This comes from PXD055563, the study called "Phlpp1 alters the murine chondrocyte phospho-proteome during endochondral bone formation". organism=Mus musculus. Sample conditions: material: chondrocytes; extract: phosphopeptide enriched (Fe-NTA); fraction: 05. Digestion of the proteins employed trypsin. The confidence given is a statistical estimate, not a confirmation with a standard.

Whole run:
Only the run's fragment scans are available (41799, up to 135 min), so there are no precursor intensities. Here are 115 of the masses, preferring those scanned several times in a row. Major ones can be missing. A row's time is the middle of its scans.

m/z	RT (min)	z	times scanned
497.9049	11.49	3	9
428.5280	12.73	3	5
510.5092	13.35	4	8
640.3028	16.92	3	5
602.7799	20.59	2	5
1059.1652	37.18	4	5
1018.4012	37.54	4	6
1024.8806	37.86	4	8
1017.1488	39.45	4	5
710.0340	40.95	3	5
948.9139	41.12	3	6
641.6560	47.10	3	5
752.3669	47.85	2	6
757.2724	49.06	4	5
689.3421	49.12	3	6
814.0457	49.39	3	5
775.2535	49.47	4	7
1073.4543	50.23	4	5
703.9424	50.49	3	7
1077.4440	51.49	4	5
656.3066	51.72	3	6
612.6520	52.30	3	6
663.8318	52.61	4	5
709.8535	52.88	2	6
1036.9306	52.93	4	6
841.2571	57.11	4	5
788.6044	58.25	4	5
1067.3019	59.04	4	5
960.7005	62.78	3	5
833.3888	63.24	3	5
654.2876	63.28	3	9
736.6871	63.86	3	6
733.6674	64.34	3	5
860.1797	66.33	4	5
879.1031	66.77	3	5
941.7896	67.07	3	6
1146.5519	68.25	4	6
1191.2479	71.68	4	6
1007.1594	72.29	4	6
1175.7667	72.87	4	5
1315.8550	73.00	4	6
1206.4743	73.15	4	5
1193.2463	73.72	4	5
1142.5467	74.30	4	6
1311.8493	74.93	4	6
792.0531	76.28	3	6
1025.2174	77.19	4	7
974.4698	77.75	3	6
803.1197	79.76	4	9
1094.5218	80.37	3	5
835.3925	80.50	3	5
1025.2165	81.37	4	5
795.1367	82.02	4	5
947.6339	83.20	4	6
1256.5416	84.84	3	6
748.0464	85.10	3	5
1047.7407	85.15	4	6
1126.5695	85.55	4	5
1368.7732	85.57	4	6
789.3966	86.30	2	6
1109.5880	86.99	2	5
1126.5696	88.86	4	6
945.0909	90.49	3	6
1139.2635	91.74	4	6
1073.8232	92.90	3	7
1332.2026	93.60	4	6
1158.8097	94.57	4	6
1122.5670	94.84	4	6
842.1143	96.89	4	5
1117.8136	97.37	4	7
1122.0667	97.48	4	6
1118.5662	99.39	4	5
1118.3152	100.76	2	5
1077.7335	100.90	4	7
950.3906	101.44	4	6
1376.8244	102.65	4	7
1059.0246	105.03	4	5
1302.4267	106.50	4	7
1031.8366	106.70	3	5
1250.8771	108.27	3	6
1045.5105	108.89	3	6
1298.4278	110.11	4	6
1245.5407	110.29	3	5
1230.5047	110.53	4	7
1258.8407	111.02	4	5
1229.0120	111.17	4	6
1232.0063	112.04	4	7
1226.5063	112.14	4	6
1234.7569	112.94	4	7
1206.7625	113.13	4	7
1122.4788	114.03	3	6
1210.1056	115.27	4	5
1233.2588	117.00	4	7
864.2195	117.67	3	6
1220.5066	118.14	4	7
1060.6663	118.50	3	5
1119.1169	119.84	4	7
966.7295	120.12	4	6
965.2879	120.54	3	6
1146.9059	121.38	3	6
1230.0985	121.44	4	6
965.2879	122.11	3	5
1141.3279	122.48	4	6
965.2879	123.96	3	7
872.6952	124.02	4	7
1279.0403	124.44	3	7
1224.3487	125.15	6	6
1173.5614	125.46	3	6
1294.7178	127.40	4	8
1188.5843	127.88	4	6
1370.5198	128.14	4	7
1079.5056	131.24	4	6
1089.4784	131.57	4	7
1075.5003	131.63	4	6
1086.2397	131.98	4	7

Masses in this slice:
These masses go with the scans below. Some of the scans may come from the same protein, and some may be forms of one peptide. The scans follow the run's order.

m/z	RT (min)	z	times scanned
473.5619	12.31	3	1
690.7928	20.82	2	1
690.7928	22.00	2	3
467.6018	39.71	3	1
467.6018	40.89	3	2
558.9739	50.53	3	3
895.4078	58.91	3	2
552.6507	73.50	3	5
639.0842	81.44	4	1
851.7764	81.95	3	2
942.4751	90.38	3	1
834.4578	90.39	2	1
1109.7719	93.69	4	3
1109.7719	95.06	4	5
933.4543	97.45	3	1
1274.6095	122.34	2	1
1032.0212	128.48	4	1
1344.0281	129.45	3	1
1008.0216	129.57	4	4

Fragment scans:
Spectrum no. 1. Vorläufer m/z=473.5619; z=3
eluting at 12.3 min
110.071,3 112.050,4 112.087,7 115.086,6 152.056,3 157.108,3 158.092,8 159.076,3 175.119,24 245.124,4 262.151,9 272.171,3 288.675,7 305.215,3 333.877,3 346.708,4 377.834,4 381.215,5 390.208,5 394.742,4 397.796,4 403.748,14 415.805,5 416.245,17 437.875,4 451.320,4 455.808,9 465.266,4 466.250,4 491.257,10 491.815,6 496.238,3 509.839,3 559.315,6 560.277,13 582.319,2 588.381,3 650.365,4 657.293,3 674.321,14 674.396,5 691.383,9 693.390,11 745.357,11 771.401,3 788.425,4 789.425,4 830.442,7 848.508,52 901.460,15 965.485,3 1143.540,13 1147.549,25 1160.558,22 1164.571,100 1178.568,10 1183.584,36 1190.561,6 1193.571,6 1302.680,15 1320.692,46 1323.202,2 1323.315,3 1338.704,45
Matches: {"[TMTpro]-DRANS[Phospho]TQSR": "near certain, 98%"}
From: WD repeat-containing protein 20 (Wdr20, Q3UWE6)
Annotated peaks: {"y1": 175.119, "y8-H3PO4": 901.460, "y6-H3PO4": 674.321, "y5-H3PO4": 560.277, "y7-H3PO4": 745.357, "y4": 491.257, "y2": 262.151, "y1-NH3": 158.092, "b2^2": 288.675, "immonium R-NH3": 112.087, "b5-H3PO4": 830.442, "b2-NH3": 559.315, "y3": 390.208, "b4^2": 381.215, "b6-H3PO4^2": 466.250, "y2-NH3": 245.124, "whole tag": 305.215, "y1-H2O": 157.108}

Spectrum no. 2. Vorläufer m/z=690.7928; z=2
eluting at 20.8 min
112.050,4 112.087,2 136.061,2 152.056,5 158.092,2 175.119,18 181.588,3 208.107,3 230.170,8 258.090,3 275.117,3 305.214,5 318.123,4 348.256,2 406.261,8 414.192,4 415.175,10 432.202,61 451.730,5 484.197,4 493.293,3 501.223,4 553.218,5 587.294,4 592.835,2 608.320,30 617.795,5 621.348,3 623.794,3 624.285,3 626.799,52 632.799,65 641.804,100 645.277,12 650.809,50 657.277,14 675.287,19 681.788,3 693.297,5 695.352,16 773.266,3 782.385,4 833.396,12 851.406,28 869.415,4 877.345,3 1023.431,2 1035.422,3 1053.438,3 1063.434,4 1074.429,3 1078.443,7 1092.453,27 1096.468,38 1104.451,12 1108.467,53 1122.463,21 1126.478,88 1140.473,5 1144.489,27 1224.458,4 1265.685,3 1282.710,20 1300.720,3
Matches: {"[TMTpro]-TSDSSS[Phospho]PC[Carbamidomethyl]R": "near certain, 99%"}
From: Zinc finger protein 592 (Znf592, Q8BHZ4)
Annotated peaks: {"p-H3PO4^2": 641.804, "y3": 432.202, "b3": 608.320, "b6-H3PO4": 851.406, "y6-H3PO4": 675.287, "y1": 175.119, "b4": 695.352, "y3-NH3": 415.175, "b1": 406.261, "whole tag": 305.214, "y4-H3PO4": 501.223, "b5": 782.385, "y2-NH3": 318.123, "y3-H2O": 414.192, "y8-H3PO4": 877.345, "y6": 773.266, "p-H2O^2": 681.788, "b2": 493.293, "immonium R-NH3": 112.087, "y1-NH3": 158.092}

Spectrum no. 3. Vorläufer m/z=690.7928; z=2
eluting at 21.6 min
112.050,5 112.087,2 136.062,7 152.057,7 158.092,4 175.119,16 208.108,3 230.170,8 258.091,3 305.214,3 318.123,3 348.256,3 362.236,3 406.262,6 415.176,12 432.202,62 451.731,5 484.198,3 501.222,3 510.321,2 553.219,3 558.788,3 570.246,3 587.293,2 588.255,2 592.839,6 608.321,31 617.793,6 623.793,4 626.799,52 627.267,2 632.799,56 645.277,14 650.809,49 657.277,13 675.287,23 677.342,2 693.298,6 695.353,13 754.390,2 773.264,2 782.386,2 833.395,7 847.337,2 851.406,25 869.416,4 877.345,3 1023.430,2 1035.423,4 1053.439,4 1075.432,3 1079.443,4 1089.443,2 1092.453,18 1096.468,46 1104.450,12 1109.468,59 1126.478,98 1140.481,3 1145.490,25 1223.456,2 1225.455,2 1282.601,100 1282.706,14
Same precursor as scan 2. The peaks in common include scan 2's b1, b3, b4, b5, y1, y3 and y6.
Matches: {"[TMTpro]-TSDSSS[Phospho]PC[Carbamidomethyl]R": "near certain, 99%"}
From: Zinc finger protein 592 (Znf592, Q8BHZ4)
Annotated peaks: {"y3": 432.202, "b3": 608.321, "b6-H3PO4": 851.406, "y6-H3PO4": 675.287, "y1": 175.119, "b4": 695.353, "y3-NH3": 415.176, "b1": 406.262, "y1-NH3": 158.092, "y2-NH3": 318.123, "y4-H3PO4": 501.222, "y8-H3PO4": 877.345, "whole tag": 305.214, "b5": 782.386, "y5-H3PO4": 588.255, "immonium R-NH3": 112.087, "b4-H2O": 677.342, "a5": 754.390, "y6": 773.264}

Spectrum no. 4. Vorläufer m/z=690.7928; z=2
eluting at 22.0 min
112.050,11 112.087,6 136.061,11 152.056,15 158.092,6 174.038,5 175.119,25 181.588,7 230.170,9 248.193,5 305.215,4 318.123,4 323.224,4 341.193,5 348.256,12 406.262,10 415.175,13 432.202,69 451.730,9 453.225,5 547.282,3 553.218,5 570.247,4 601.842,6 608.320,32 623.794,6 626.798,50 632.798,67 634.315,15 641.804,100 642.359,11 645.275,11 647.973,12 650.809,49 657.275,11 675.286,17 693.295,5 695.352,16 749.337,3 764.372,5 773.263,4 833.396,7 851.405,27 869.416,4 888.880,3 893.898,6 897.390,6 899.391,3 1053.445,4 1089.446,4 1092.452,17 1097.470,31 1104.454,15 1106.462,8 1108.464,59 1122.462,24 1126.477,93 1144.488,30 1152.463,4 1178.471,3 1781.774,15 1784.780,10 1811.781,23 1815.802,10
The same precursor as scan 2. Shared peaks include scan 2's b1, b3, b4, y1, y3 and y6.
Matches: {"[TMTpro]-TSDSSS[Phospho]PC[Carbamidomethyl]R": "likely, 80%", "[TMTpro]-TSDSS[Phospho]SPC[Carbamidomethyl]R": "long shot, 20%"}
From: Zinc finger protein 592 (Znf592, Q8BHZ4)
Annotated peaks (best match): {"p-H3PO4^2": 641.804, "y3": 432.202, "b3": 608.320, "b6-H3PO4": 851.405, "y1": 175.119, "y6-H3PO4": 675.286, "b4": 695.352, "y3-NH3": 415.175, "b1": 406.262, "y1-NH3": 158.092, "immonium R-NH3": 112.087, "b5-H2O": 764.372, "whole tag": 305.215, "y6": 773.263, "y2-NH3": 318.123}

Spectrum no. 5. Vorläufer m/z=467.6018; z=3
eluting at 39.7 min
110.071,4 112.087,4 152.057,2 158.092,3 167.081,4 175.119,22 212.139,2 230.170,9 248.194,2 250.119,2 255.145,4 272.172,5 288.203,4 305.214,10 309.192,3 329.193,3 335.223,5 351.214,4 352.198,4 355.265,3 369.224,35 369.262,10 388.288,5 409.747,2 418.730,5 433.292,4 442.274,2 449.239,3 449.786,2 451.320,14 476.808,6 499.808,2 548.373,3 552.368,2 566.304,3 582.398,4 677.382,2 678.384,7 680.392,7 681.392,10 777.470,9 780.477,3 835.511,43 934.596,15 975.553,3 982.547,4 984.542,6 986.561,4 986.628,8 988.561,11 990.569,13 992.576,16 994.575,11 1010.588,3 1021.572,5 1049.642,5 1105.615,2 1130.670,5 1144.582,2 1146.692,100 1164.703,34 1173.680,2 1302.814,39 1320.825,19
Matches: {"[TMTpro]-K[TMTpro]APS[Phospho]GPR": "likely, 65%", "none of these": "long shot, 35%"}
From: Isoform 4 of NHS-like protein 3 (Nhsl3, A2A7S8-4), if the peptide is right
Annotated peaks: {"y1": 175.119, "whole tag": 305.214, "b1^2": 369.262, "y2": 272.172, "immonium R-NH3": 112.087, "y2-NH3": 255.145, "y1-NH3": 158.092, "y3": 329.193, "y6-H3PO4": 566.304}

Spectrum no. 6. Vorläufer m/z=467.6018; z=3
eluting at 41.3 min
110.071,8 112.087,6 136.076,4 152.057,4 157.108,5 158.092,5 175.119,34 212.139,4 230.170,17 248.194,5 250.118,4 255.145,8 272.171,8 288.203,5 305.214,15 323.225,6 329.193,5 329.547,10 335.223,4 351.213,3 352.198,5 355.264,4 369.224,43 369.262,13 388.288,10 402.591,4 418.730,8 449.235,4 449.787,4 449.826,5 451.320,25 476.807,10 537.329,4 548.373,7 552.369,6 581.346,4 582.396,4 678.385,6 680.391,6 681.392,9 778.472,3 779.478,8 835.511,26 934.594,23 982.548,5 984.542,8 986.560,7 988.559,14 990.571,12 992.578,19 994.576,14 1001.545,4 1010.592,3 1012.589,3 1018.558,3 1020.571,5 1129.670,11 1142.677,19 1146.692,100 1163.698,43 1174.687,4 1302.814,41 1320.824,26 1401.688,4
Matches: {"[TMTpro]-K[TMTpro]APS[Phospho]GPR": "likely, 65%", "none of these": "long shot, 35%"}
From: Isoform 4 of NHS-like protein 3 (Nhsl3, A2A7S8-4), if the peptide is right
Annotated peaks: {"y1": 175.119, "whole tag": 305.214, "b1^2": 369.262, "y2": 272.171, "y2-NH3": 255.145, "immonium R-NH3": 112.087, "y1-NH3": 158.092, "y3": 329.193, "y1-H2O": 157.108}

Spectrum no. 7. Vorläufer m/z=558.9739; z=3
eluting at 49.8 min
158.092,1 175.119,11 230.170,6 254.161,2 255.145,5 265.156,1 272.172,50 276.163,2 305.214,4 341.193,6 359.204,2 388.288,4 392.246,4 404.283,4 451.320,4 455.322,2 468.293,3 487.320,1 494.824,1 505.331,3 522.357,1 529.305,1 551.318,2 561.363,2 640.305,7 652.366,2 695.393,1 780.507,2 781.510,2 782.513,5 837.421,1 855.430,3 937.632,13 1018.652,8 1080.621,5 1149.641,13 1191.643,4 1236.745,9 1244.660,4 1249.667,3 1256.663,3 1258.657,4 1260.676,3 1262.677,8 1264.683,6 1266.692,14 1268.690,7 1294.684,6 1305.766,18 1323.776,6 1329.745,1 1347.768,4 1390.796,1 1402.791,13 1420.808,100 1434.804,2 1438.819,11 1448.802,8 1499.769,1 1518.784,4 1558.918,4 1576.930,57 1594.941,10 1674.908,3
Matches: {"[TMTpro]-SIK[TMTpro]PSDS[Phospho]PR": "toss-up, 50%", "[TMTpro]-SLK[TMTpro]PSDS[Phospho]PR": "toss-up, 50%"}
From: Zinc finger protein 592 (Znf592, Q8BHZ4) (or a close relative)
Annotated peaks (best match): {"y2": 272.172, "b7-H3PO4": 1305.766, "b3": 937.632, "y1": 175.119, "b6": 1236.745, "y6-H3PO4": 640.305, "y3-H3PO4": 341.193, "y2-NH3": 255.145, "whole tag": 305.214, "b1": 392.246, "b2": 505.331, "p": 1674.908, "b5^2": 561.363, "y2-H2O": 254.161, "y1-NH3": 158.092, "b2-H2O": 487.320}

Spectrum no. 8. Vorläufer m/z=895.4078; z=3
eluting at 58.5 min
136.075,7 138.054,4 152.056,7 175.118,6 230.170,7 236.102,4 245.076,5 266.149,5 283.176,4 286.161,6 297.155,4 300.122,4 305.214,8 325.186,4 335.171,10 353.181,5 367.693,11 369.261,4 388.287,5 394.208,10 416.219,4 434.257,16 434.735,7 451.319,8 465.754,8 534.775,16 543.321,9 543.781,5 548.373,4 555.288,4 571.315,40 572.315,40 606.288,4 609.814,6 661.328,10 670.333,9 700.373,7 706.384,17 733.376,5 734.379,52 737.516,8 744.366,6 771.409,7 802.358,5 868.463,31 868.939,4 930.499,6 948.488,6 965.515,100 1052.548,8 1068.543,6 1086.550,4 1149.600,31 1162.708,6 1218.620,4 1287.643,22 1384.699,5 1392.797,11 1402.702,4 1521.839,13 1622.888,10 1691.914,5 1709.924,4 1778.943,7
Matches: {"[TMTpro]-EHYPVSS[Phospho]PSS[Phospho]PSPPAQPGGVSR": "likely, 75%", "[TMTpro]-EHYPVS[Phospho]SPSS[Phospho]PSPPAQPGGVSR": "long shot, 20%"}
From: Ankyrin repeat domain-containing protein 17 (Ankrd17, Q99NH0)
Annotated peaks (best match): {"y10": 965.515, "b3": 734.379, "y6": 572.315, "b2": 571.315, "y12": 1149.600, "y9": 868.463, "a3": 706.384, "b1": 434.257, "b3^2": 367.693, "int PPAQ": 394.208, "a2": 543.321, "whole tag": 305.214, "b5^2": 465.754, "y11": 1052.548, "y8": 771.409, "y9^2": 434.735, "immonium Y": 136.075, "y7": 700.373, "b2^2": 286.161, "y1": 175.118, "b5": 930.499, "y10-NH3": 948.488, "y13-H3PO4^2": 609.814, "int SPPA": 353.181, "int PPA": 266.149, "b7-H3PO4^2": 543.781, "y13-H3PO4": 1218.620, "b7-H3PO4": 1086.550, "b4^2": 416.219, "y6-NH3": 555.288, "int PAQ": 297.155, "y15-H3PO4": 1402.702}

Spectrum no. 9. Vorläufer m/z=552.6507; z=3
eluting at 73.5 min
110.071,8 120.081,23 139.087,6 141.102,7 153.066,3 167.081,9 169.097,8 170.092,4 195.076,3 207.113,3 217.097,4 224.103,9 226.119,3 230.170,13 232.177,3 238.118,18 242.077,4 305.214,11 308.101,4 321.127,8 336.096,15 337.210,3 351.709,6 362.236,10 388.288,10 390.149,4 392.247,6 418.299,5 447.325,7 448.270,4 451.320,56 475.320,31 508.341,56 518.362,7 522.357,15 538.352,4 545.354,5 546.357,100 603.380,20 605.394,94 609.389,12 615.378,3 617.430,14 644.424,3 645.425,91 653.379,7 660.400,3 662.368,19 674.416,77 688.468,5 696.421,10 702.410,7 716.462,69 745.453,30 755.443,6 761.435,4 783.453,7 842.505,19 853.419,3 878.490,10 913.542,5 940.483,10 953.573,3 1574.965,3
Matches: {"[TMTpro]-GLAVAPAS[Phospho]PGK[TMTpro]": "near certain, 99%"}
From: Isoform 4 of NHS-like protein 3 (Nhsl3, A2A7S8-4) (or a close relative)
Annotated peaks: {"b3": 546.357, "y3": 605.394, "b4": 645.425, "y4-H3PO4": 674.416, "b5": 716.462, "y2": 508.341, "y1": 451.320, "b2": 475.320, "y5-H3PO4": 745.453, "y6-H3PO4": 842.505, "int PAS[Phospho]": 336.096, "a4": 617.430, "whole tag": 305.214, "b1": 362.236, "y6": 940.483, "int AP": 169.097, "int AP-CO": 141.102, "a2": 447.325, "a3": 518.362, "y7-H3PO4": 913.542, "a5": 688.468, "b8-H3PO4": 953.573}

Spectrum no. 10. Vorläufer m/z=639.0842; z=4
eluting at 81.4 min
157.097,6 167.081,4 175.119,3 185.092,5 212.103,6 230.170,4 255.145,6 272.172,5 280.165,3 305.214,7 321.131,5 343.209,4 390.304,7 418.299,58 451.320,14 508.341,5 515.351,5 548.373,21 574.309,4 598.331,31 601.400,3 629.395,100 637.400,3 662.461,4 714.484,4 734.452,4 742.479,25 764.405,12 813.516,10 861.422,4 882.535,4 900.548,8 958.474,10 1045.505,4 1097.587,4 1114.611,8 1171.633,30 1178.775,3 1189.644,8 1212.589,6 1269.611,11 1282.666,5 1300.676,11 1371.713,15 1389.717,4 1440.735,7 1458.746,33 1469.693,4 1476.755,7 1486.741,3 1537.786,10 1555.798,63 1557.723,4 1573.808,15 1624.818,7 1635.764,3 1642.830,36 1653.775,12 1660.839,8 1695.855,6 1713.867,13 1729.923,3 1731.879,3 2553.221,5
Matches: {"[TMTpro]-LPNLASPSAEGPPRPS[Phospho]PGTAPR": "near certain, 99%"}
From: Target of Myb1 membrane trafficking protein (Tom1, O88746)
Annotated peaks: {"b3": 629.395, "y16-H3PO4": 1555.798, "b1": 418.299, "y17-H3PO4": 1642.830, "y15-H3PO4": 1458.746, "y6": 598.331, "y12-H3PO4": 1171.633, "b4": 742.479, "y14-H3PO4": 1371.713, "y18-H3PO4": 1713.867, "y16": 1653.775, "y8-H3PO4": 764.405, "y13-H3PO4": 1300.676, "y12": 1269.611, "b5": 813.516, "b6": 900.548, "y11-H3PO4": 1114.611, "a1": 390.304, "whole tag": 305.214, "y2-NH3": 255.145, "int PN": 212.103, "y11": 1212.589, "int SP-CO": 157.097, "y2": 272.172, "int SP": 185.092, "b2": 515.351, "y3": 343.209, "y14": 1469.693, "int SP-H2O": 167.081, "a4": 714.484, "b6-H2O": 882.535, "a3": 601.400, "y1": 175.119, "y16-H2O": 1635.764}

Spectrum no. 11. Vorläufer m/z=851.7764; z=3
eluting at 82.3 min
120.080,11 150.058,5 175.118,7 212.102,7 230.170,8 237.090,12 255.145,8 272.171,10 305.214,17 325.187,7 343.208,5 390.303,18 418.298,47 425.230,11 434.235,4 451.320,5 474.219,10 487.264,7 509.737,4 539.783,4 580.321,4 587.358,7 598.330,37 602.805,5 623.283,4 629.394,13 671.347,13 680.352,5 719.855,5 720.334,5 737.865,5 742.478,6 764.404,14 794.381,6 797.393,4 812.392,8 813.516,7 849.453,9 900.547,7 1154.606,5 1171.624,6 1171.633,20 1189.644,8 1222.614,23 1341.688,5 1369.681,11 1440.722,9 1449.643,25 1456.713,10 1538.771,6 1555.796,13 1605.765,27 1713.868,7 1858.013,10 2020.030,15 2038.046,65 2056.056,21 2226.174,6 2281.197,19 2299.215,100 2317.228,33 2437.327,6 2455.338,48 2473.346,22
The same neutral mass as scan 10, at another charge. Recurring here: that scan's b3, b4, b5, b6, y1, y2, y3 and y6.
Matches: {"[TMTpro]-LPNLASPSAEGPPRPS[Phospho]PGTAPR": "near certain, 98%"}
From: Target of Myb1 membrane trafficking protein (Tom1, O88746)
Annotated peaks: {"y21-H3PO4": 2038.046, "b1": 418.298, "y6": 598.330, "y12-H3PO4": 1171.633, "a1": 390.303, "whole tag": 305.214, "y8-H3PO4": 764.404, "b3": 629.394, "y16-H3PO4": 1555.796, "b16-H3PO4": 1858.013, "y2": 272.171, "y2-NH3": 255.145, "int PNL": 325.187, "b6": 900.547, "b5": 813.516, "y1": 175.118, "y18-H3PO4": 1713.868, "b4": 742.478, "y3": 343.208, "y6-H2O": 580.321}

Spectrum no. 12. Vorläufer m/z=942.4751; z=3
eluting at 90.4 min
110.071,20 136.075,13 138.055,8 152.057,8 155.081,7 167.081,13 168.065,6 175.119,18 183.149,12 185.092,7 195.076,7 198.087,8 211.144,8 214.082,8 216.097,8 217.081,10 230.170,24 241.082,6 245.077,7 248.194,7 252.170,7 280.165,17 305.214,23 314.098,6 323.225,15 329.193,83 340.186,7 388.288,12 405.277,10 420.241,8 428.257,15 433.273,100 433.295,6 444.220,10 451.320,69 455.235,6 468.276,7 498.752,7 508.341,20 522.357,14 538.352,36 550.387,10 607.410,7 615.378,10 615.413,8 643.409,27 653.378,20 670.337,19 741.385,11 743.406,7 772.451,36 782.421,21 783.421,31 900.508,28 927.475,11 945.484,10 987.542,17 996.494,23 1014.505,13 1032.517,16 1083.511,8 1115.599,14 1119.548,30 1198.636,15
Matches: {"[TMTpro]-QPLEQSQTIS[Phospho]PLSSYEDSK[TMTpro]": "very likely, 90%", "[TMTpro]-QPLEQSQT[Phospho]ISPLSSYEDSK[TMTpro]": "long shot, 10%"}
From: Zinc finger protein 148 (Znf148, Q61624)
Annotated peaks (best match): {"b1": 433.273, "y1": 451.320, "b4": 772.451, "y2": 538.352, "y7": 1119.548, "b5": 900.508, "b3": 643.409, "whole tag": 305.214, "y4": 782.421, "y3": 653.378, "b6": 987.542, "y6": 1032.517, "b8-H2O": 1198.636, "b7": 1115.599, "immonium Y": 136.075, "y6-H2O": 1014.505, "int PL-CO": 183.149, "y5-H2O": 927.475, "int ED-CO": 217.081, "y5": 945.484, "a1": 405.277, "int QS-H2O": 198.087, "int PL": 211.144, "int QS": 216.097, "a3": 615.413, "int PLE": 340.186, "int ED": 245.077}

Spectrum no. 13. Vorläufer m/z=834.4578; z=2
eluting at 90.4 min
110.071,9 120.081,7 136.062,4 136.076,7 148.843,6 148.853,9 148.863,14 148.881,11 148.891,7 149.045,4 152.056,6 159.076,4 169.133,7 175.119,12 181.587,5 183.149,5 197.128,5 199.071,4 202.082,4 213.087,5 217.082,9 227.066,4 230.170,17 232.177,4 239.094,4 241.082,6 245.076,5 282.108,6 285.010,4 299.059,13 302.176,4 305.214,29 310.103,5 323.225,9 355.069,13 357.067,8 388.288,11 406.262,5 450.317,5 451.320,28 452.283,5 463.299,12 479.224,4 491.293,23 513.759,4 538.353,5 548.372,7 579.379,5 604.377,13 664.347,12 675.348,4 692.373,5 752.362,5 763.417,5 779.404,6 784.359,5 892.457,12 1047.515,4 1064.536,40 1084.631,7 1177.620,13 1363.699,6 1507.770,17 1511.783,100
Matches: {"[TMTpro]-WLPSTSPVTGYR": "very likely, 90%"}
From: Fibronectin (Fn1, P11276)
Annotated peaks: {"y10": 1064.536, "whole tag": 305.214, "b1": 491.293, "y11": 1177.620, "b2": 604.377, "y1": 175.119, "a1": 463.299, "immonium Y": 136.076, "y7": 779.404, "y6": 692.373, "y4-NH3": 479.224, "y6-NH3": 675.348, "y10-NH3": 1047.515}

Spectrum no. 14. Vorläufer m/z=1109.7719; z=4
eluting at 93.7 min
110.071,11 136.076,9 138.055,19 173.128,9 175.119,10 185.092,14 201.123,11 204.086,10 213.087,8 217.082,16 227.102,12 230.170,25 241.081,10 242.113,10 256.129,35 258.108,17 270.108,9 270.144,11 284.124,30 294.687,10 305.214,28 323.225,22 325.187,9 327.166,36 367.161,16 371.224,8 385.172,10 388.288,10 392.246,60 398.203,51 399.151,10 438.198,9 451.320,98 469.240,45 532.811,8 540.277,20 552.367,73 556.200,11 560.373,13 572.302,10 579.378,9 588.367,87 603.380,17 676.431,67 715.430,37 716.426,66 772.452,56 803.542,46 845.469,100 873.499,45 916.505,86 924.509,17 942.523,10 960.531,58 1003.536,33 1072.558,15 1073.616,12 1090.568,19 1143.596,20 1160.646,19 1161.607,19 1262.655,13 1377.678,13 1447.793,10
Matches: {"[TMTpro]-SPVQEASSATDTDTNS[Phospho]QEDPADTASVSSLSLSTGYTK[TMTpro]": "long shot, 30%", "[TMTpro]-SPVQEASSATDTDTNSQEDPADTAS[Phospho]VSSLSLSTGYTK[TMTpro]": "long shot, 25%", "[TMTpro]-SPVQEASSATDTDT[Phospho]NSQEDPADTASVSSLSLSTGYTK[TMTpro]": "long shot, 15%", "[TMTpro]-SPVQEASSATDTDTNSQEDPADT[Phospho]ASVSSLSLSTGYTK[TMTpro]": "long shot, 15%", "none of these": "long shot, 15%"}
From: Protein FAM91A1 (Fam91a1, Q3UVG3), if the peptide is right
Annotated peaks (best match): {"b5": 845.469, "y1": 451.320, "b3": 588.367, "b6": 916.505, "y2": 552.367, "b4": 716.426, "b1": 392.246, "y6": 960.531, "y4": 772.452, "y5": 873.499, "y3": 715.430, "b7": 1003.536, "int DPA": 284.124, "whole tag": 305.214, "b9-H2O": 1143.596, "b8": 1090.568, "b9": 1161.607, "y8": 1160.646, "int QE": 258.108, "int TD": 217.082, "b8-H2O": 1072.558, "int DP-CO": 185.092, "b11": 1377.678, "b10": 1262.655, "a3": 560.373, "y7": 1073.616, "int SL": 201.123, "y6-H2O": 942.523, "int PADT": 385.172, "y11": 1447.793, "int DPAD": 399.151, "int PVQ": 325.187, "int SL-CO": 173.128, "immonium Y": 136.076, "int DP": 213.087}

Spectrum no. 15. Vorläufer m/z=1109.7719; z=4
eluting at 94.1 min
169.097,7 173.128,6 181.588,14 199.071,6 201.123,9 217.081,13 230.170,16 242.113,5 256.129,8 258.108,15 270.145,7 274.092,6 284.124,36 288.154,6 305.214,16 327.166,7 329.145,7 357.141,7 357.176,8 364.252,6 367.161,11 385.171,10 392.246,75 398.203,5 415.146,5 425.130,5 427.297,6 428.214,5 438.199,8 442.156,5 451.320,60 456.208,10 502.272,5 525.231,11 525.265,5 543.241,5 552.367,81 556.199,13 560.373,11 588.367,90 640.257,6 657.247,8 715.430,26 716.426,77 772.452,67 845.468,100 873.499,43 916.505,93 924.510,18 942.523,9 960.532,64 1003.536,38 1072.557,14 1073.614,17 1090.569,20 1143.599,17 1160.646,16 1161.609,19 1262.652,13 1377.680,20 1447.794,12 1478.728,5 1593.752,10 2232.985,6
Matches: {"[TMTpro]-SPVQEASSATDTDTNS[Phospho]QEDPADTASVSSLSLSTGYTK[TMTpro]": "long shot, 35%", "[TMTpro]-SPVQEASSATDTDTNSQEDPADTAS[Phospho]VSSLSLSTGYTK[TMTpro]": "long shot, 30%", "[TMTpro]-SPVQEASSATDTDTNSQEDPADT[Phospho]ASVSSLSLSTGYTK[TMTpro]": "long shot, 15%", "[TMTpro]-SPVQEASSATDTDT[Phospho]NSQEDPADTASVSSLSLSTGYTK[TMTpro]": "long shot, 15%"}
From: Protein FAM91A1 (Fam91a1, Q3UVG3)
Annotated peaks (best match): {"b5": 845.468, "b6": 916.505, "b3": 588.367, "y2": 552.367, "b4": 716.426, "b1": 392.246, "y4": 772.452, "y6": 960.532, "y1": 451.320, "y5": 873.499, "b7": 1003.536, "int DPA": 284.124, "y3": 715.430, "b8": 1090.569, "b11": 1377.680, "b9": 1161.609, "b9-H2O": 1143.599, "y7": 1073.614, "whole tag": 305.214, "y8": 1160.646, "int QE": 258.108, "b8-H2O": 1072.557, "b10": 1262.652, "int TD": 217.081, "y11": 1447.794, "a3": 560.373, "b13": 1593.752, "int PADT": 385.171, "int PADTA": 456.208, "y6-H2O": 942.523, "int SL": 201.123, "int VQE": 357.176, "int SSL-H2O": 270.145, "int QEA": 329.145, "int PA": 169.097, "int TD-H2O": 199.071, "int SL-CO": 173.128, "int SSL": 288.154, "a1": 364.252, "int PVQEA": 525.265, "b12": 1478.728, "int PADTAS": 543.241, "int VQEA": 428.214}

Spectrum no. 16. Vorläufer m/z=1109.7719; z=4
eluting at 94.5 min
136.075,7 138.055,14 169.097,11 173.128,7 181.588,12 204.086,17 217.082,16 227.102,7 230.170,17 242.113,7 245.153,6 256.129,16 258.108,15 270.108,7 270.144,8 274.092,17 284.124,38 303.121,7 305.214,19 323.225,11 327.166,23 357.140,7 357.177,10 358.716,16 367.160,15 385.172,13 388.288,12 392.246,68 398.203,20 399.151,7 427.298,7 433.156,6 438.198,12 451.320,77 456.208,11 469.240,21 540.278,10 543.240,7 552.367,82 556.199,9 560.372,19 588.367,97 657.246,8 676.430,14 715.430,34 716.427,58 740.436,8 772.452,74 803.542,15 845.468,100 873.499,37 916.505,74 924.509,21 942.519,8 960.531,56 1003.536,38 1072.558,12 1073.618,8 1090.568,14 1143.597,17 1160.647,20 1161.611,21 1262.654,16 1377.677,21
Matches: {"[TMTpro]-SPVQEASSATDTDTNSQEDPADTASVS[Phospho]SLSLSTGYTK[TMTpro]": "long shot, 20%", "[TMTpro]-SPVQEASSATDTDTNS[Phospho]QEDPADTASVSSLSLSTGYTK[TMTpro]": "long shot, 20%", "[TMTpro]-SPVQEASSATDTDTNSQEDPADTAS[Phospho]VSSLSLSTGYTK[TMTpro]": "long shot, 20%", "[TMTpro]-SPVQEASSATDTDTNSQEDPADTASVSS[Phospho]LSLSTGYTK[TMTpro]": "long shot, 15%", "none of these": "long shot, 25%"}
From: Protein FAM91A1 (Fam91a1, Q3UVG3), if the peptide is right
Annotated peaks (best match): {"b5": 845.468, "b3": 588.367, "y2": 552.367, "y1": 451.320, "y4": 772.452, "b6": 916.505, "b1": 392.246, "b4": 716.427, "y6": 960.531, "int DPA": 284.124, "b7": 1003.536, "y5": 873.499, "y3": 715.430, "b11": 1377.677, "b9": 1161.611, "y8": 1160.647, "a3": 560.372, "whole tag": 305.214, "b9-H2O": 1143.597, "int TD": 217.082, "b10": 1262.654, "int QE": 258.108, "b8": 1090.568, "int PADT": 385.172, "b8-H2O": 1072.558, "int PADTA": 456.208, "int PA": 169.097, "int VQE": 357.177, "y7": 1073.618, "y6-H2O": 942.519, "int PADTAS": 543.240, "immonium Y": 136.075, "int DPAD": 399.151, "int TDTD": 433.156}

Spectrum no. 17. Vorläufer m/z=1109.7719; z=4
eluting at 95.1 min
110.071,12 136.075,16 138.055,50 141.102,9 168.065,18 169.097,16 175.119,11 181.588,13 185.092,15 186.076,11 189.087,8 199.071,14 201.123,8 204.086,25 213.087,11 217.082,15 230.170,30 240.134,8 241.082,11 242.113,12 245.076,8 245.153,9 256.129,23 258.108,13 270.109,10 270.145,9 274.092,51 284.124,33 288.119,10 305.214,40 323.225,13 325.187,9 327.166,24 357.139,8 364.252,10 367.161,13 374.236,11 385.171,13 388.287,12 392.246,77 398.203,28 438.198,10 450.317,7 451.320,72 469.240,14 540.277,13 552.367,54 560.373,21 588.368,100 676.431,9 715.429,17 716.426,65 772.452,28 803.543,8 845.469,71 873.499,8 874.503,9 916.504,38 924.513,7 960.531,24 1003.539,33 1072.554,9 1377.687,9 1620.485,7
Matches: {"[TMTpro]-SPVQEASSATDTDTNSQEDPADTASVSSLS[Phospho]LSTGYTK[TMTpro]": "long shot, 20%", "[TMTpro]-SPVQEASSATDTDTNSQEDPADTASVSS[Phospho]LSLSTGYTK[TMTpro]": "long shot, 10%", "[TMTpro]-SPVQEASSATDTDTNS[Phospho]QEDPADTASVSSLSLSTGYTK[TMTpro]": "long shot, 10%", "[TMTpro]-SPVQEASSATDTDTNSQEDPADTASVS[Phospho]SLSLSTGYTK[TMTpro]": "long shot, 10%", "none of these": "toss-up, 50%"}
From: Protein FAM91A1 (Fam91a1, Q3UVG3), if the peptide is right
Annotated peaks (best match): {"b3": 588.368, "b1": 392.246, "y1": 451.320, "b5": 845.469, "b4": 716.426, "y2": 552.367, "whole tag": 305.214, "b6": 916.504, "int DPA": 284.124, "b7": 1003.539, "y4": 772.452, "y6": 960.531, "a3": 560.373, "y3": 715.429, "int PA": 169.097, "immonium Y": 136.075, "int TD": 217.082, "int DP-CO": 185.092, "int TD-H2O": 199.071, "int PADT": 385.171, "int QE": 258.108, "int DP": 213.087, "int EAS": 288.119, "int EAS-H2O": 270.109, "a1": 364.252, "b8-H2O": 1072.554, "int PA-CO": 141.102, "b11": 1377.687, "int PVQ": 325.187, "y5 M+1": 874.503, "y5": 873.499, "int ED": 245.076, "int SL": 201.123, "int ST": 189.087}

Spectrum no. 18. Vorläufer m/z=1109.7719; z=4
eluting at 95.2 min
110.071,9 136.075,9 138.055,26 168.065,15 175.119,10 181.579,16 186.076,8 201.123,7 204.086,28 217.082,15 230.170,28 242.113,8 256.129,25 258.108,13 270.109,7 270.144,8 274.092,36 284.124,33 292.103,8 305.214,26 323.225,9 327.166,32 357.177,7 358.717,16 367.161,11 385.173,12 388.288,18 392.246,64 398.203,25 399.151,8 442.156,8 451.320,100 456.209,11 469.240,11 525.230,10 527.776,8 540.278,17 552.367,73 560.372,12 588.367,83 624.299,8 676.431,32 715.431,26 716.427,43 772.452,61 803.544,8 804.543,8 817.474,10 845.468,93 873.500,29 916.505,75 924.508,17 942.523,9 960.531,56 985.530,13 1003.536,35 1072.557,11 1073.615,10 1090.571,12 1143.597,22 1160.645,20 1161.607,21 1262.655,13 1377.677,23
Matches: {"[TMTpro]-SPVQEASSATDTDTNS[Phospho]QEDPADTASVSSLSLSTGYTK[TMTpro]": "long shot, 20%", "[TMTpro]-SPVQEASSATDTDTNSQEDPADTASVS[Phospho]SLSLSTGYTK[TMTpro]": "long shot, 20%", "[TMTpro]-SPVQEASSATDTDTNSQEDPADTAS[Phospho]VSSLSLSTGYTK[TMTpro]": "long shot, 20%", "[TMTpro]-SPVQEASSATDTDTNSQEDPADTASVSS[Phospho]LSLSTGYTK[TMTpro]": "long shot, 15%", "none of these": "long shot, 25%"}
From: Protein FAM91A1 (Fam91a1, Q3UVG3), if the peptide is right
Annotated peaks (best match): {"y1": 451.320, "b5": 845.468, "b3": 588.367, "b6": 916.505, "y2": 552.367, "b1": 392.246, "y4": 772.452, "y6": 960.531, "b4": 716.427, "b7": 1003.536, "int DPA": 284.124, "y5": 873.500, "whole tag": 305.214, "y3": 715.431, "b11": 1377.677, "b9-H2O": 1143.597, "b9": 1161.607, "y8": 1160.645, "int TD": 217.082, "int QE": 258.108, "b10": 1262.655, "b7-H2O": 985.530, "a3": 560.372, "int PADT": 385.173, "b8": 1090.571, "b8-H2O": 1072.557, "int PADTA": 456.209, "y7": 1073.615, "a5": 817.474, "immonium Y": 136.075, "y6-H2O": 942.523, "int DPAD": 399.151, "int SL": 201.123, "int VQE": 357.177}

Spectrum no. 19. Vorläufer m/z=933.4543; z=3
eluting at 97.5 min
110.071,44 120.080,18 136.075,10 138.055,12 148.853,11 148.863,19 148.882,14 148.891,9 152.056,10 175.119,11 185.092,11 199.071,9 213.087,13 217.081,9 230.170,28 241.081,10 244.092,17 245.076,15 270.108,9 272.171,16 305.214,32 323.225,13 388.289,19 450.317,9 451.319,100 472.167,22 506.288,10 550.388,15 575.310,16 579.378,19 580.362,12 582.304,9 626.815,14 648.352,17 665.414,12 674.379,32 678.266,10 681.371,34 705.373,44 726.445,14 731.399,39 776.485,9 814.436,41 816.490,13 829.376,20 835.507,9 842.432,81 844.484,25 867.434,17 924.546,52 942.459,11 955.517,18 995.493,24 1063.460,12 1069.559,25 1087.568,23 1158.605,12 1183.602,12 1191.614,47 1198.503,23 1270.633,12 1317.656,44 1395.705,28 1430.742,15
Matches: {"[TMTpro]-LDDGHLNNSLGS[Phospho]PVQADVYFPR": "near certain, 99%"}
From: Galectin-related protein (Lgalsl, Q8VED9)
Annotated peaks: {"b5": 842.432, "y10": 1191.614, "y12-H3PO4": 1317.656, "immonium H": 110.071, "b4": 705.373, "a5": 814.436, "y5": 681.371, "whole tag": 305.214, "b7": 1069.559, "y8": 995.493, "immonium F": 120.080, "b6": 955.517, "y7": 867.434, "b3": 648.352, "y2": 272.171, "y13-H3PO4": 1430.742, "b9-H2O^2": 626.815, "b9": 1270.633, "b8": 1183.602, "y1": 175.119, "immonium Y": 136.075, "y4": 582.304}

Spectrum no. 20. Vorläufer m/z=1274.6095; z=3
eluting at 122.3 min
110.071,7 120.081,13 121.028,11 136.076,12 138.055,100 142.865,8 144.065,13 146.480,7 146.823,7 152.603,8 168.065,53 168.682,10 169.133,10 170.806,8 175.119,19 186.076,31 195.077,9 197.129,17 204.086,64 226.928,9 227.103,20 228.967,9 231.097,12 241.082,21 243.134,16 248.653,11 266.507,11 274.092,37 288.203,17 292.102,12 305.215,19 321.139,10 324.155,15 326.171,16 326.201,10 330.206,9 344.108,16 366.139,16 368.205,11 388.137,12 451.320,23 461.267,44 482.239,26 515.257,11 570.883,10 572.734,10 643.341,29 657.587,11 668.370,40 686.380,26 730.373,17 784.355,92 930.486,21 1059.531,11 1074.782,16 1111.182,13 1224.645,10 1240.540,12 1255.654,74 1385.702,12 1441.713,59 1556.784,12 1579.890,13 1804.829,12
Matches: {"[TMTpro]-SS[Phospho]PQPPEWLTEEEELELGEPVESLSPEELR isolated at M+2": "likely, 80%", "[TMTpro]-S[Phospho]SPQPPEWLTEEEELELGEPVESLSPEELR isolated at M+2": "long shot, 10%"}
From: Interleukin-17 receptor A (Il17ra, Q60943)
Annotated peaks (best match): {"b4": 784.355, "y11": 1255.654, "y13": 1441.713, "b2-H3PO4": 461.267, "y5": 643.341, "b4-H3PO4": 686.380, "y8": 930.486, "whole tag": 305.215, "y1": 175.119, "y2": 288.203, "y6": 730.373, "int EPV": 326.171, "int PPE": 324.155, "int EEE": 388.137, "y9": 1059.531}

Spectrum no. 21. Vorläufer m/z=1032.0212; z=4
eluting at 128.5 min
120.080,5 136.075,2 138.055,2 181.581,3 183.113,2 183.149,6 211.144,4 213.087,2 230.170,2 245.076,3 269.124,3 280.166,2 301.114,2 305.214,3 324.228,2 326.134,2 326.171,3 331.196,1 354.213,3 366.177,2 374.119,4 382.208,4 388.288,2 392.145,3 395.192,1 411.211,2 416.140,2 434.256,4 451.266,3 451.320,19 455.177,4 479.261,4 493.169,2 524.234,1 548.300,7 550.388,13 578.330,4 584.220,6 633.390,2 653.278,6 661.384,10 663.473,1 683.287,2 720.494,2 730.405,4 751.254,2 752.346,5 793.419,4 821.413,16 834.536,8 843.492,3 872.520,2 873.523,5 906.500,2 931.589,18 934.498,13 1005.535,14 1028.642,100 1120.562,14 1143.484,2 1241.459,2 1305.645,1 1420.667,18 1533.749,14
Matches: {"[TMTpro]-ENLC[Carbamidomethyl]LADGQDLPS[Phospho]LDEEVFEDPLLPPGGGIVK[TMTpro]": "near certain, 99%"}
From: Interleukin-17 receptor A (Il17ra, Q60943)
Annotated peaks: {"y8": 1028.642, "y1": 451.320, "b10": 1420.667, "y7": 931.589, "b4": 821.413, "b11": 1533.749, "b7": 1120.562, "b6": 1005.535, "b5": 934.498, "y2": 550.388, "b3": 661.384, "y6": 834.536, "b2": 548.300, "int LP-CO": 183.149, "immonium F": 120.080, "int LP": 211.144, "b1": 434.256, "int PPGGGI": 479.261, "int PGGGI": 382.208, "a4": 793.419, "int DEE": 374.119, "int FED": 392.145, "int PGGG": 269.124, "whole tag": 305.214, "int DE": 245.076, "int DLP": 326.171, "int DP": 213.087, "int PS[Phospho]LDEE": 751.254, "int PLL": 324.228, "a5": 906.500, "int DGQ": 301.114, "int DLPS[Phospho]": 493.169, "int DGQD": 416.140, "int PPGGG": 366.177, "a3": 633.390, "y4": 720.494, "b9": 1305.645, "y3": 663.473}

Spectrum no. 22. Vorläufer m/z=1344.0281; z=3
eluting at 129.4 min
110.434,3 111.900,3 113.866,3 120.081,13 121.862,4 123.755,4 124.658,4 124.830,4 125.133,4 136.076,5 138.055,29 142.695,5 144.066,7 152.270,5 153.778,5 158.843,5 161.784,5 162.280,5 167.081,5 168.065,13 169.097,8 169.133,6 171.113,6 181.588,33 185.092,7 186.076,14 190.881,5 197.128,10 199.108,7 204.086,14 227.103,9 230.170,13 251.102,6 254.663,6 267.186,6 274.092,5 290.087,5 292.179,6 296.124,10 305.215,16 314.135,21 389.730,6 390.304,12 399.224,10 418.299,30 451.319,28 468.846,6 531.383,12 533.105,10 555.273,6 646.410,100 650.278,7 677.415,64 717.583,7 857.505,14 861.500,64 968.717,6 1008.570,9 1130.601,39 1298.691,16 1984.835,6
Matches: {"[TMTpro]-ILDPNSGEPAPVLSS[Phospho]PTPTDLSTFLSFPSPEK[TMTpro] isolated at M+1": "long shot, 25%", "[TMTpro]-ILDPNSGEPAPVLSSPTPTDLSTFLS[Phospho]FPSPEK[TMTpro] isolated at M+1": "long shot, 25%", "[TMTpro]-ILDPNSGEPAPVLSSPT[Phospho]PTDLSTFLSFPSPEK[TMTpro] isolated at M+1": "long shot, 10%", "[TMTpro]-ILDPNSGEPAPVLSSPTPTDLS[Phospho]TFLSFPSPEK[TMTpro] isolated at M+1": "long shot, 10%", "none of these": "long shot, 30%"}
From: Ran GTPase-activating protein 1 (Rangap1, P46061), if the peptide is right
Annotated peaks (best match): {"b3": 646.410, "y3": 677.415, "y5": 861.500, "b8": 1130.601, "b1": 418.299, "y1": 451.319, "int PTD": 314.135, "whole tag": 305.215, "b10": 1298.691, "b5": 857.505, "immonium F": 120.081, "a1": 390.304, "b2": 531.383, "int PV": 197.128, "int PTD-H2O": 296.124, "int EP": 227.103, "y6": 1008.570, "int PA": 169.097, "int PT": 199.108, "int PS": 185.092, "int PT-CO": 171.113, "int PV-CO": 169.133, "int PS-H2O": 167.081}

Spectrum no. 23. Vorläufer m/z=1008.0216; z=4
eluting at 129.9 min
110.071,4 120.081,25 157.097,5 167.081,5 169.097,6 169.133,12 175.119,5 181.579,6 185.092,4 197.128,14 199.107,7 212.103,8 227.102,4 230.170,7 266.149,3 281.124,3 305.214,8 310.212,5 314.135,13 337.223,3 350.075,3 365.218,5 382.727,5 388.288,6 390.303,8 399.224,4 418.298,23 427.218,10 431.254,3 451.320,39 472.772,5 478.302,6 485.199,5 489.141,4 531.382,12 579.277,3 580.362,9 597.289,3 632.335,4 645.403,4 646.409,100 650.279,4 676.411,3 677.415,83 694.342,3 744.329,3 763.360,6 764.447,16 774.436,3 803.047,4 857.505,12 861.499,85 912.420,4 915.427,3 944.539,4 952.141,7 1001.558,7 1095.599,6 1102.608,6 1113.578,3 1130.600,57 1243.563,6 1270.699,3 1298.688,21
Matches: {"[TMTpro]-ILDPNSGEPAPVLSS[Phospho]PTPTDLSTFLSFPSPEK[TMTpro]": "toss-up, 40%", "[TMTpro]-ILDPNSGEPAPVLSSPT[Phospho]PTDLSTFLSFPSPEK[TMTpro]": "long shot, 20%", "[TMTpro]-ILDPNSGEPAPVLSSPTPTDLS[Phospho]TFLSFPSPEK[TMTpro]": "long shot, 10%", "[TMTpro]-ILDPNSGEPAPVLS[Phospho]SPTPTDLSTFLSFPSPEK[TMTpro]": "long shot, 10%", "none of these": "long shot, 20%"}
From: Ran GTPase-activating protein 1 (Rangap1, P46061), if the peptide is right
Annotated peaks (best match): {"b3": 646.409, "y5": 861.499, "y3": 677.415, "b8": 1130.600, "y1": 451.320, "immonium F": 120.081, "b1": 418.298, "b10": 1298.688, "y4": 764.447, "int PV": 197.128, "int PTD": 314.135, "int PV-CO": 169.133, "b5": 857.505, "b2": 531.382, "int PTDL": 427.218, "y2": 580.362, "whole tag": 305.214, "a1": 390.303, "int PN": 212.103, "b7": 1001.558, "int PT": 199.107, "y7": 1095.599, "int PAPVL": 478.302, "int PA": 169.097, "a8": 1102.608, "int PAPV": 365.218, "int PNSGE": 485.199, "y4^2": 382.727, "int PVL": 310.212, "int PS-H2O": 167.081, "int PS-CO": 157.097, "int PS": 185.092, "int EP": 227.102, "b6": 944.539, "y5^2": 431.254, "int PAP": 266.149, "a10": 1270.699, "b8-NH3": 1113.578}

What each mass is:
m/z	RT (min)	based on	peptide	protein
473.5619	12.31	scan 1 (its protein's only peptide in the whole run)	[TMTpro]-DRANS[Phospho]TQSR	Wdr20 (rests on one peptide)
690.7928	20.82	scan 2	[TMTpro]-TSDSSS[Phospho]PC[Carbamidomethyl]R	Znf592
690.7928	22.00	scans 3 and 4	[TMTpro]-TSDSSS[Phospho]PC[Carbamidomethyl]R	Znf592
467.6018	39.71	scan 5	[TMTpro]-K[TMTpro]APS[Phospho]GPR (uncertain)	Nhsl3, if the peptide is right
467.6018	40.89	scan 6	[TMTpro]-K[TMTpro]APS[Phospho]GPR (uncertain)	Nhsl3, if the peptide is right
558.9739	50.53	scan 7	[TMTpro]-SIK[TMTpro]PSDS[Phospho]PR (I or L uncertain)	Znf592 (or a close relative)
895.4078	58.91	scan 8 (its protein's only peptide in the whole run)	[TMTpro]-EHYPVSS[Phospho]PSS[Phospho]PSPPAQPGGVSR (site uncertain)	Ankrd17 (rests on one peptide)
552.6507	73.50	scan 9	[TMTpro]-GLAVAPAS[Phospho]PGK[TMTpro]	Nhsl3 (or a close relative)
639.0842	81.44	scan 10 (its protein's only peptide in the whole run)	[TMTpro]-LPNLASPSAEGPPRPS[Phospho]PGTAPR	Tom1 (rests on one peptide)
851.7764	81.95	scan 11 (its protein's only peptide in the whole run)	[TMTpro]-LPNLASPSAEGPPRPS[Phospho]PGTAPR	Tom1 (rests on one peptide)
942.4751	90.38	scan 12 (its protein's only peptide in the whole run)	[TMTpro]-QPLEQSQTIS[Phospho]PLSSYEDSK[TMTpro] (site uncertain)	Znf148 (rests on one peptide)
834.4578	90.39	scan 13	[TMTpro]-WLPSTSPVTGYR	Fn1
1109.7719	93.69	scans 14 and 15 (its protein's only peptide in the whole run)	[TMTpro]-SPVQEASSATDTDTNS[Phospho]QEDPADTASVSSLSLSTGYTK[TMTpro] (site uncertain)	Fam91a1 (rests on one peptide)
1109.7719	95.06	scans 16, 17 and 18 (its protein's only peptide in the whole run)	[TMTpro]-SPVQEASSATDTDTNSQEDPADTASVSSLS[Phospho]LSTGYTK[TMTpro] (only a guess)	Fam91a1, if the peptide is right (rests on one peptide)
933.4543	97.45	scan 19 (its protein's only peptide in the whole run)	[TMTpro]-LDDGHLNNSLGS[Phospho]PVQADVYFPR	Lgalsl (rests on one peptide)
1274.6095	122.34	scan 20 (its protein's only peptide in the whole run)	[TMTpro]-SS[Phospho]PQPPEWLTEEEELELGEPVESLSPEELR isolated at M+2 (site uncertain)	Il17ra (rests on one peptide)
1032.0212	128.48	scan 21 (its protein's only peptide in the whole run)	[TMTpro]-ENLC[Carbamidomethyl]LADGQDLPS[Phospho]LDEEVFEDPLLPPGGGIVK[TMTpro]	Il17ra (rests on one peptide)
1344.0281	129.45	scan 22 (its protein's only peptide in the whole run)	[TMTpro]-ILDPNSGEPAPVLSS[Phospho]PTPTDLSTFLSFPSPEK[TMTpro] isolated at M+1 (only a guess)	Rangap1, if the peptide is right (rests on one peptide)
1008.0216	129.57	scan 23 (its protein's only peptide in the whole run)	[TMTpro]-ILDPNSGEPAPVLSS[Phospho]PTPTDLSTFLSFPSPEK[TMTpro] (only a guess)	Rangap1, if the peptide is right (rests on one peptide)

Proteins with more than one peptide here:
- Scans 2, 3, 4 and 7: 2 peptides of Zinc finger protein 592 (Znf592, Q8BHZ4). These scans cover residues 340-348 and 456-464 of its 1262 residues. 1 of the peptides could also come from a close relative.
- Scans 20 and 21: 2 peptides of Interleukin-17 receptor A (Il17ra, Q60943). These scans cover residues 591-622 and 799-828 of its 864 residues.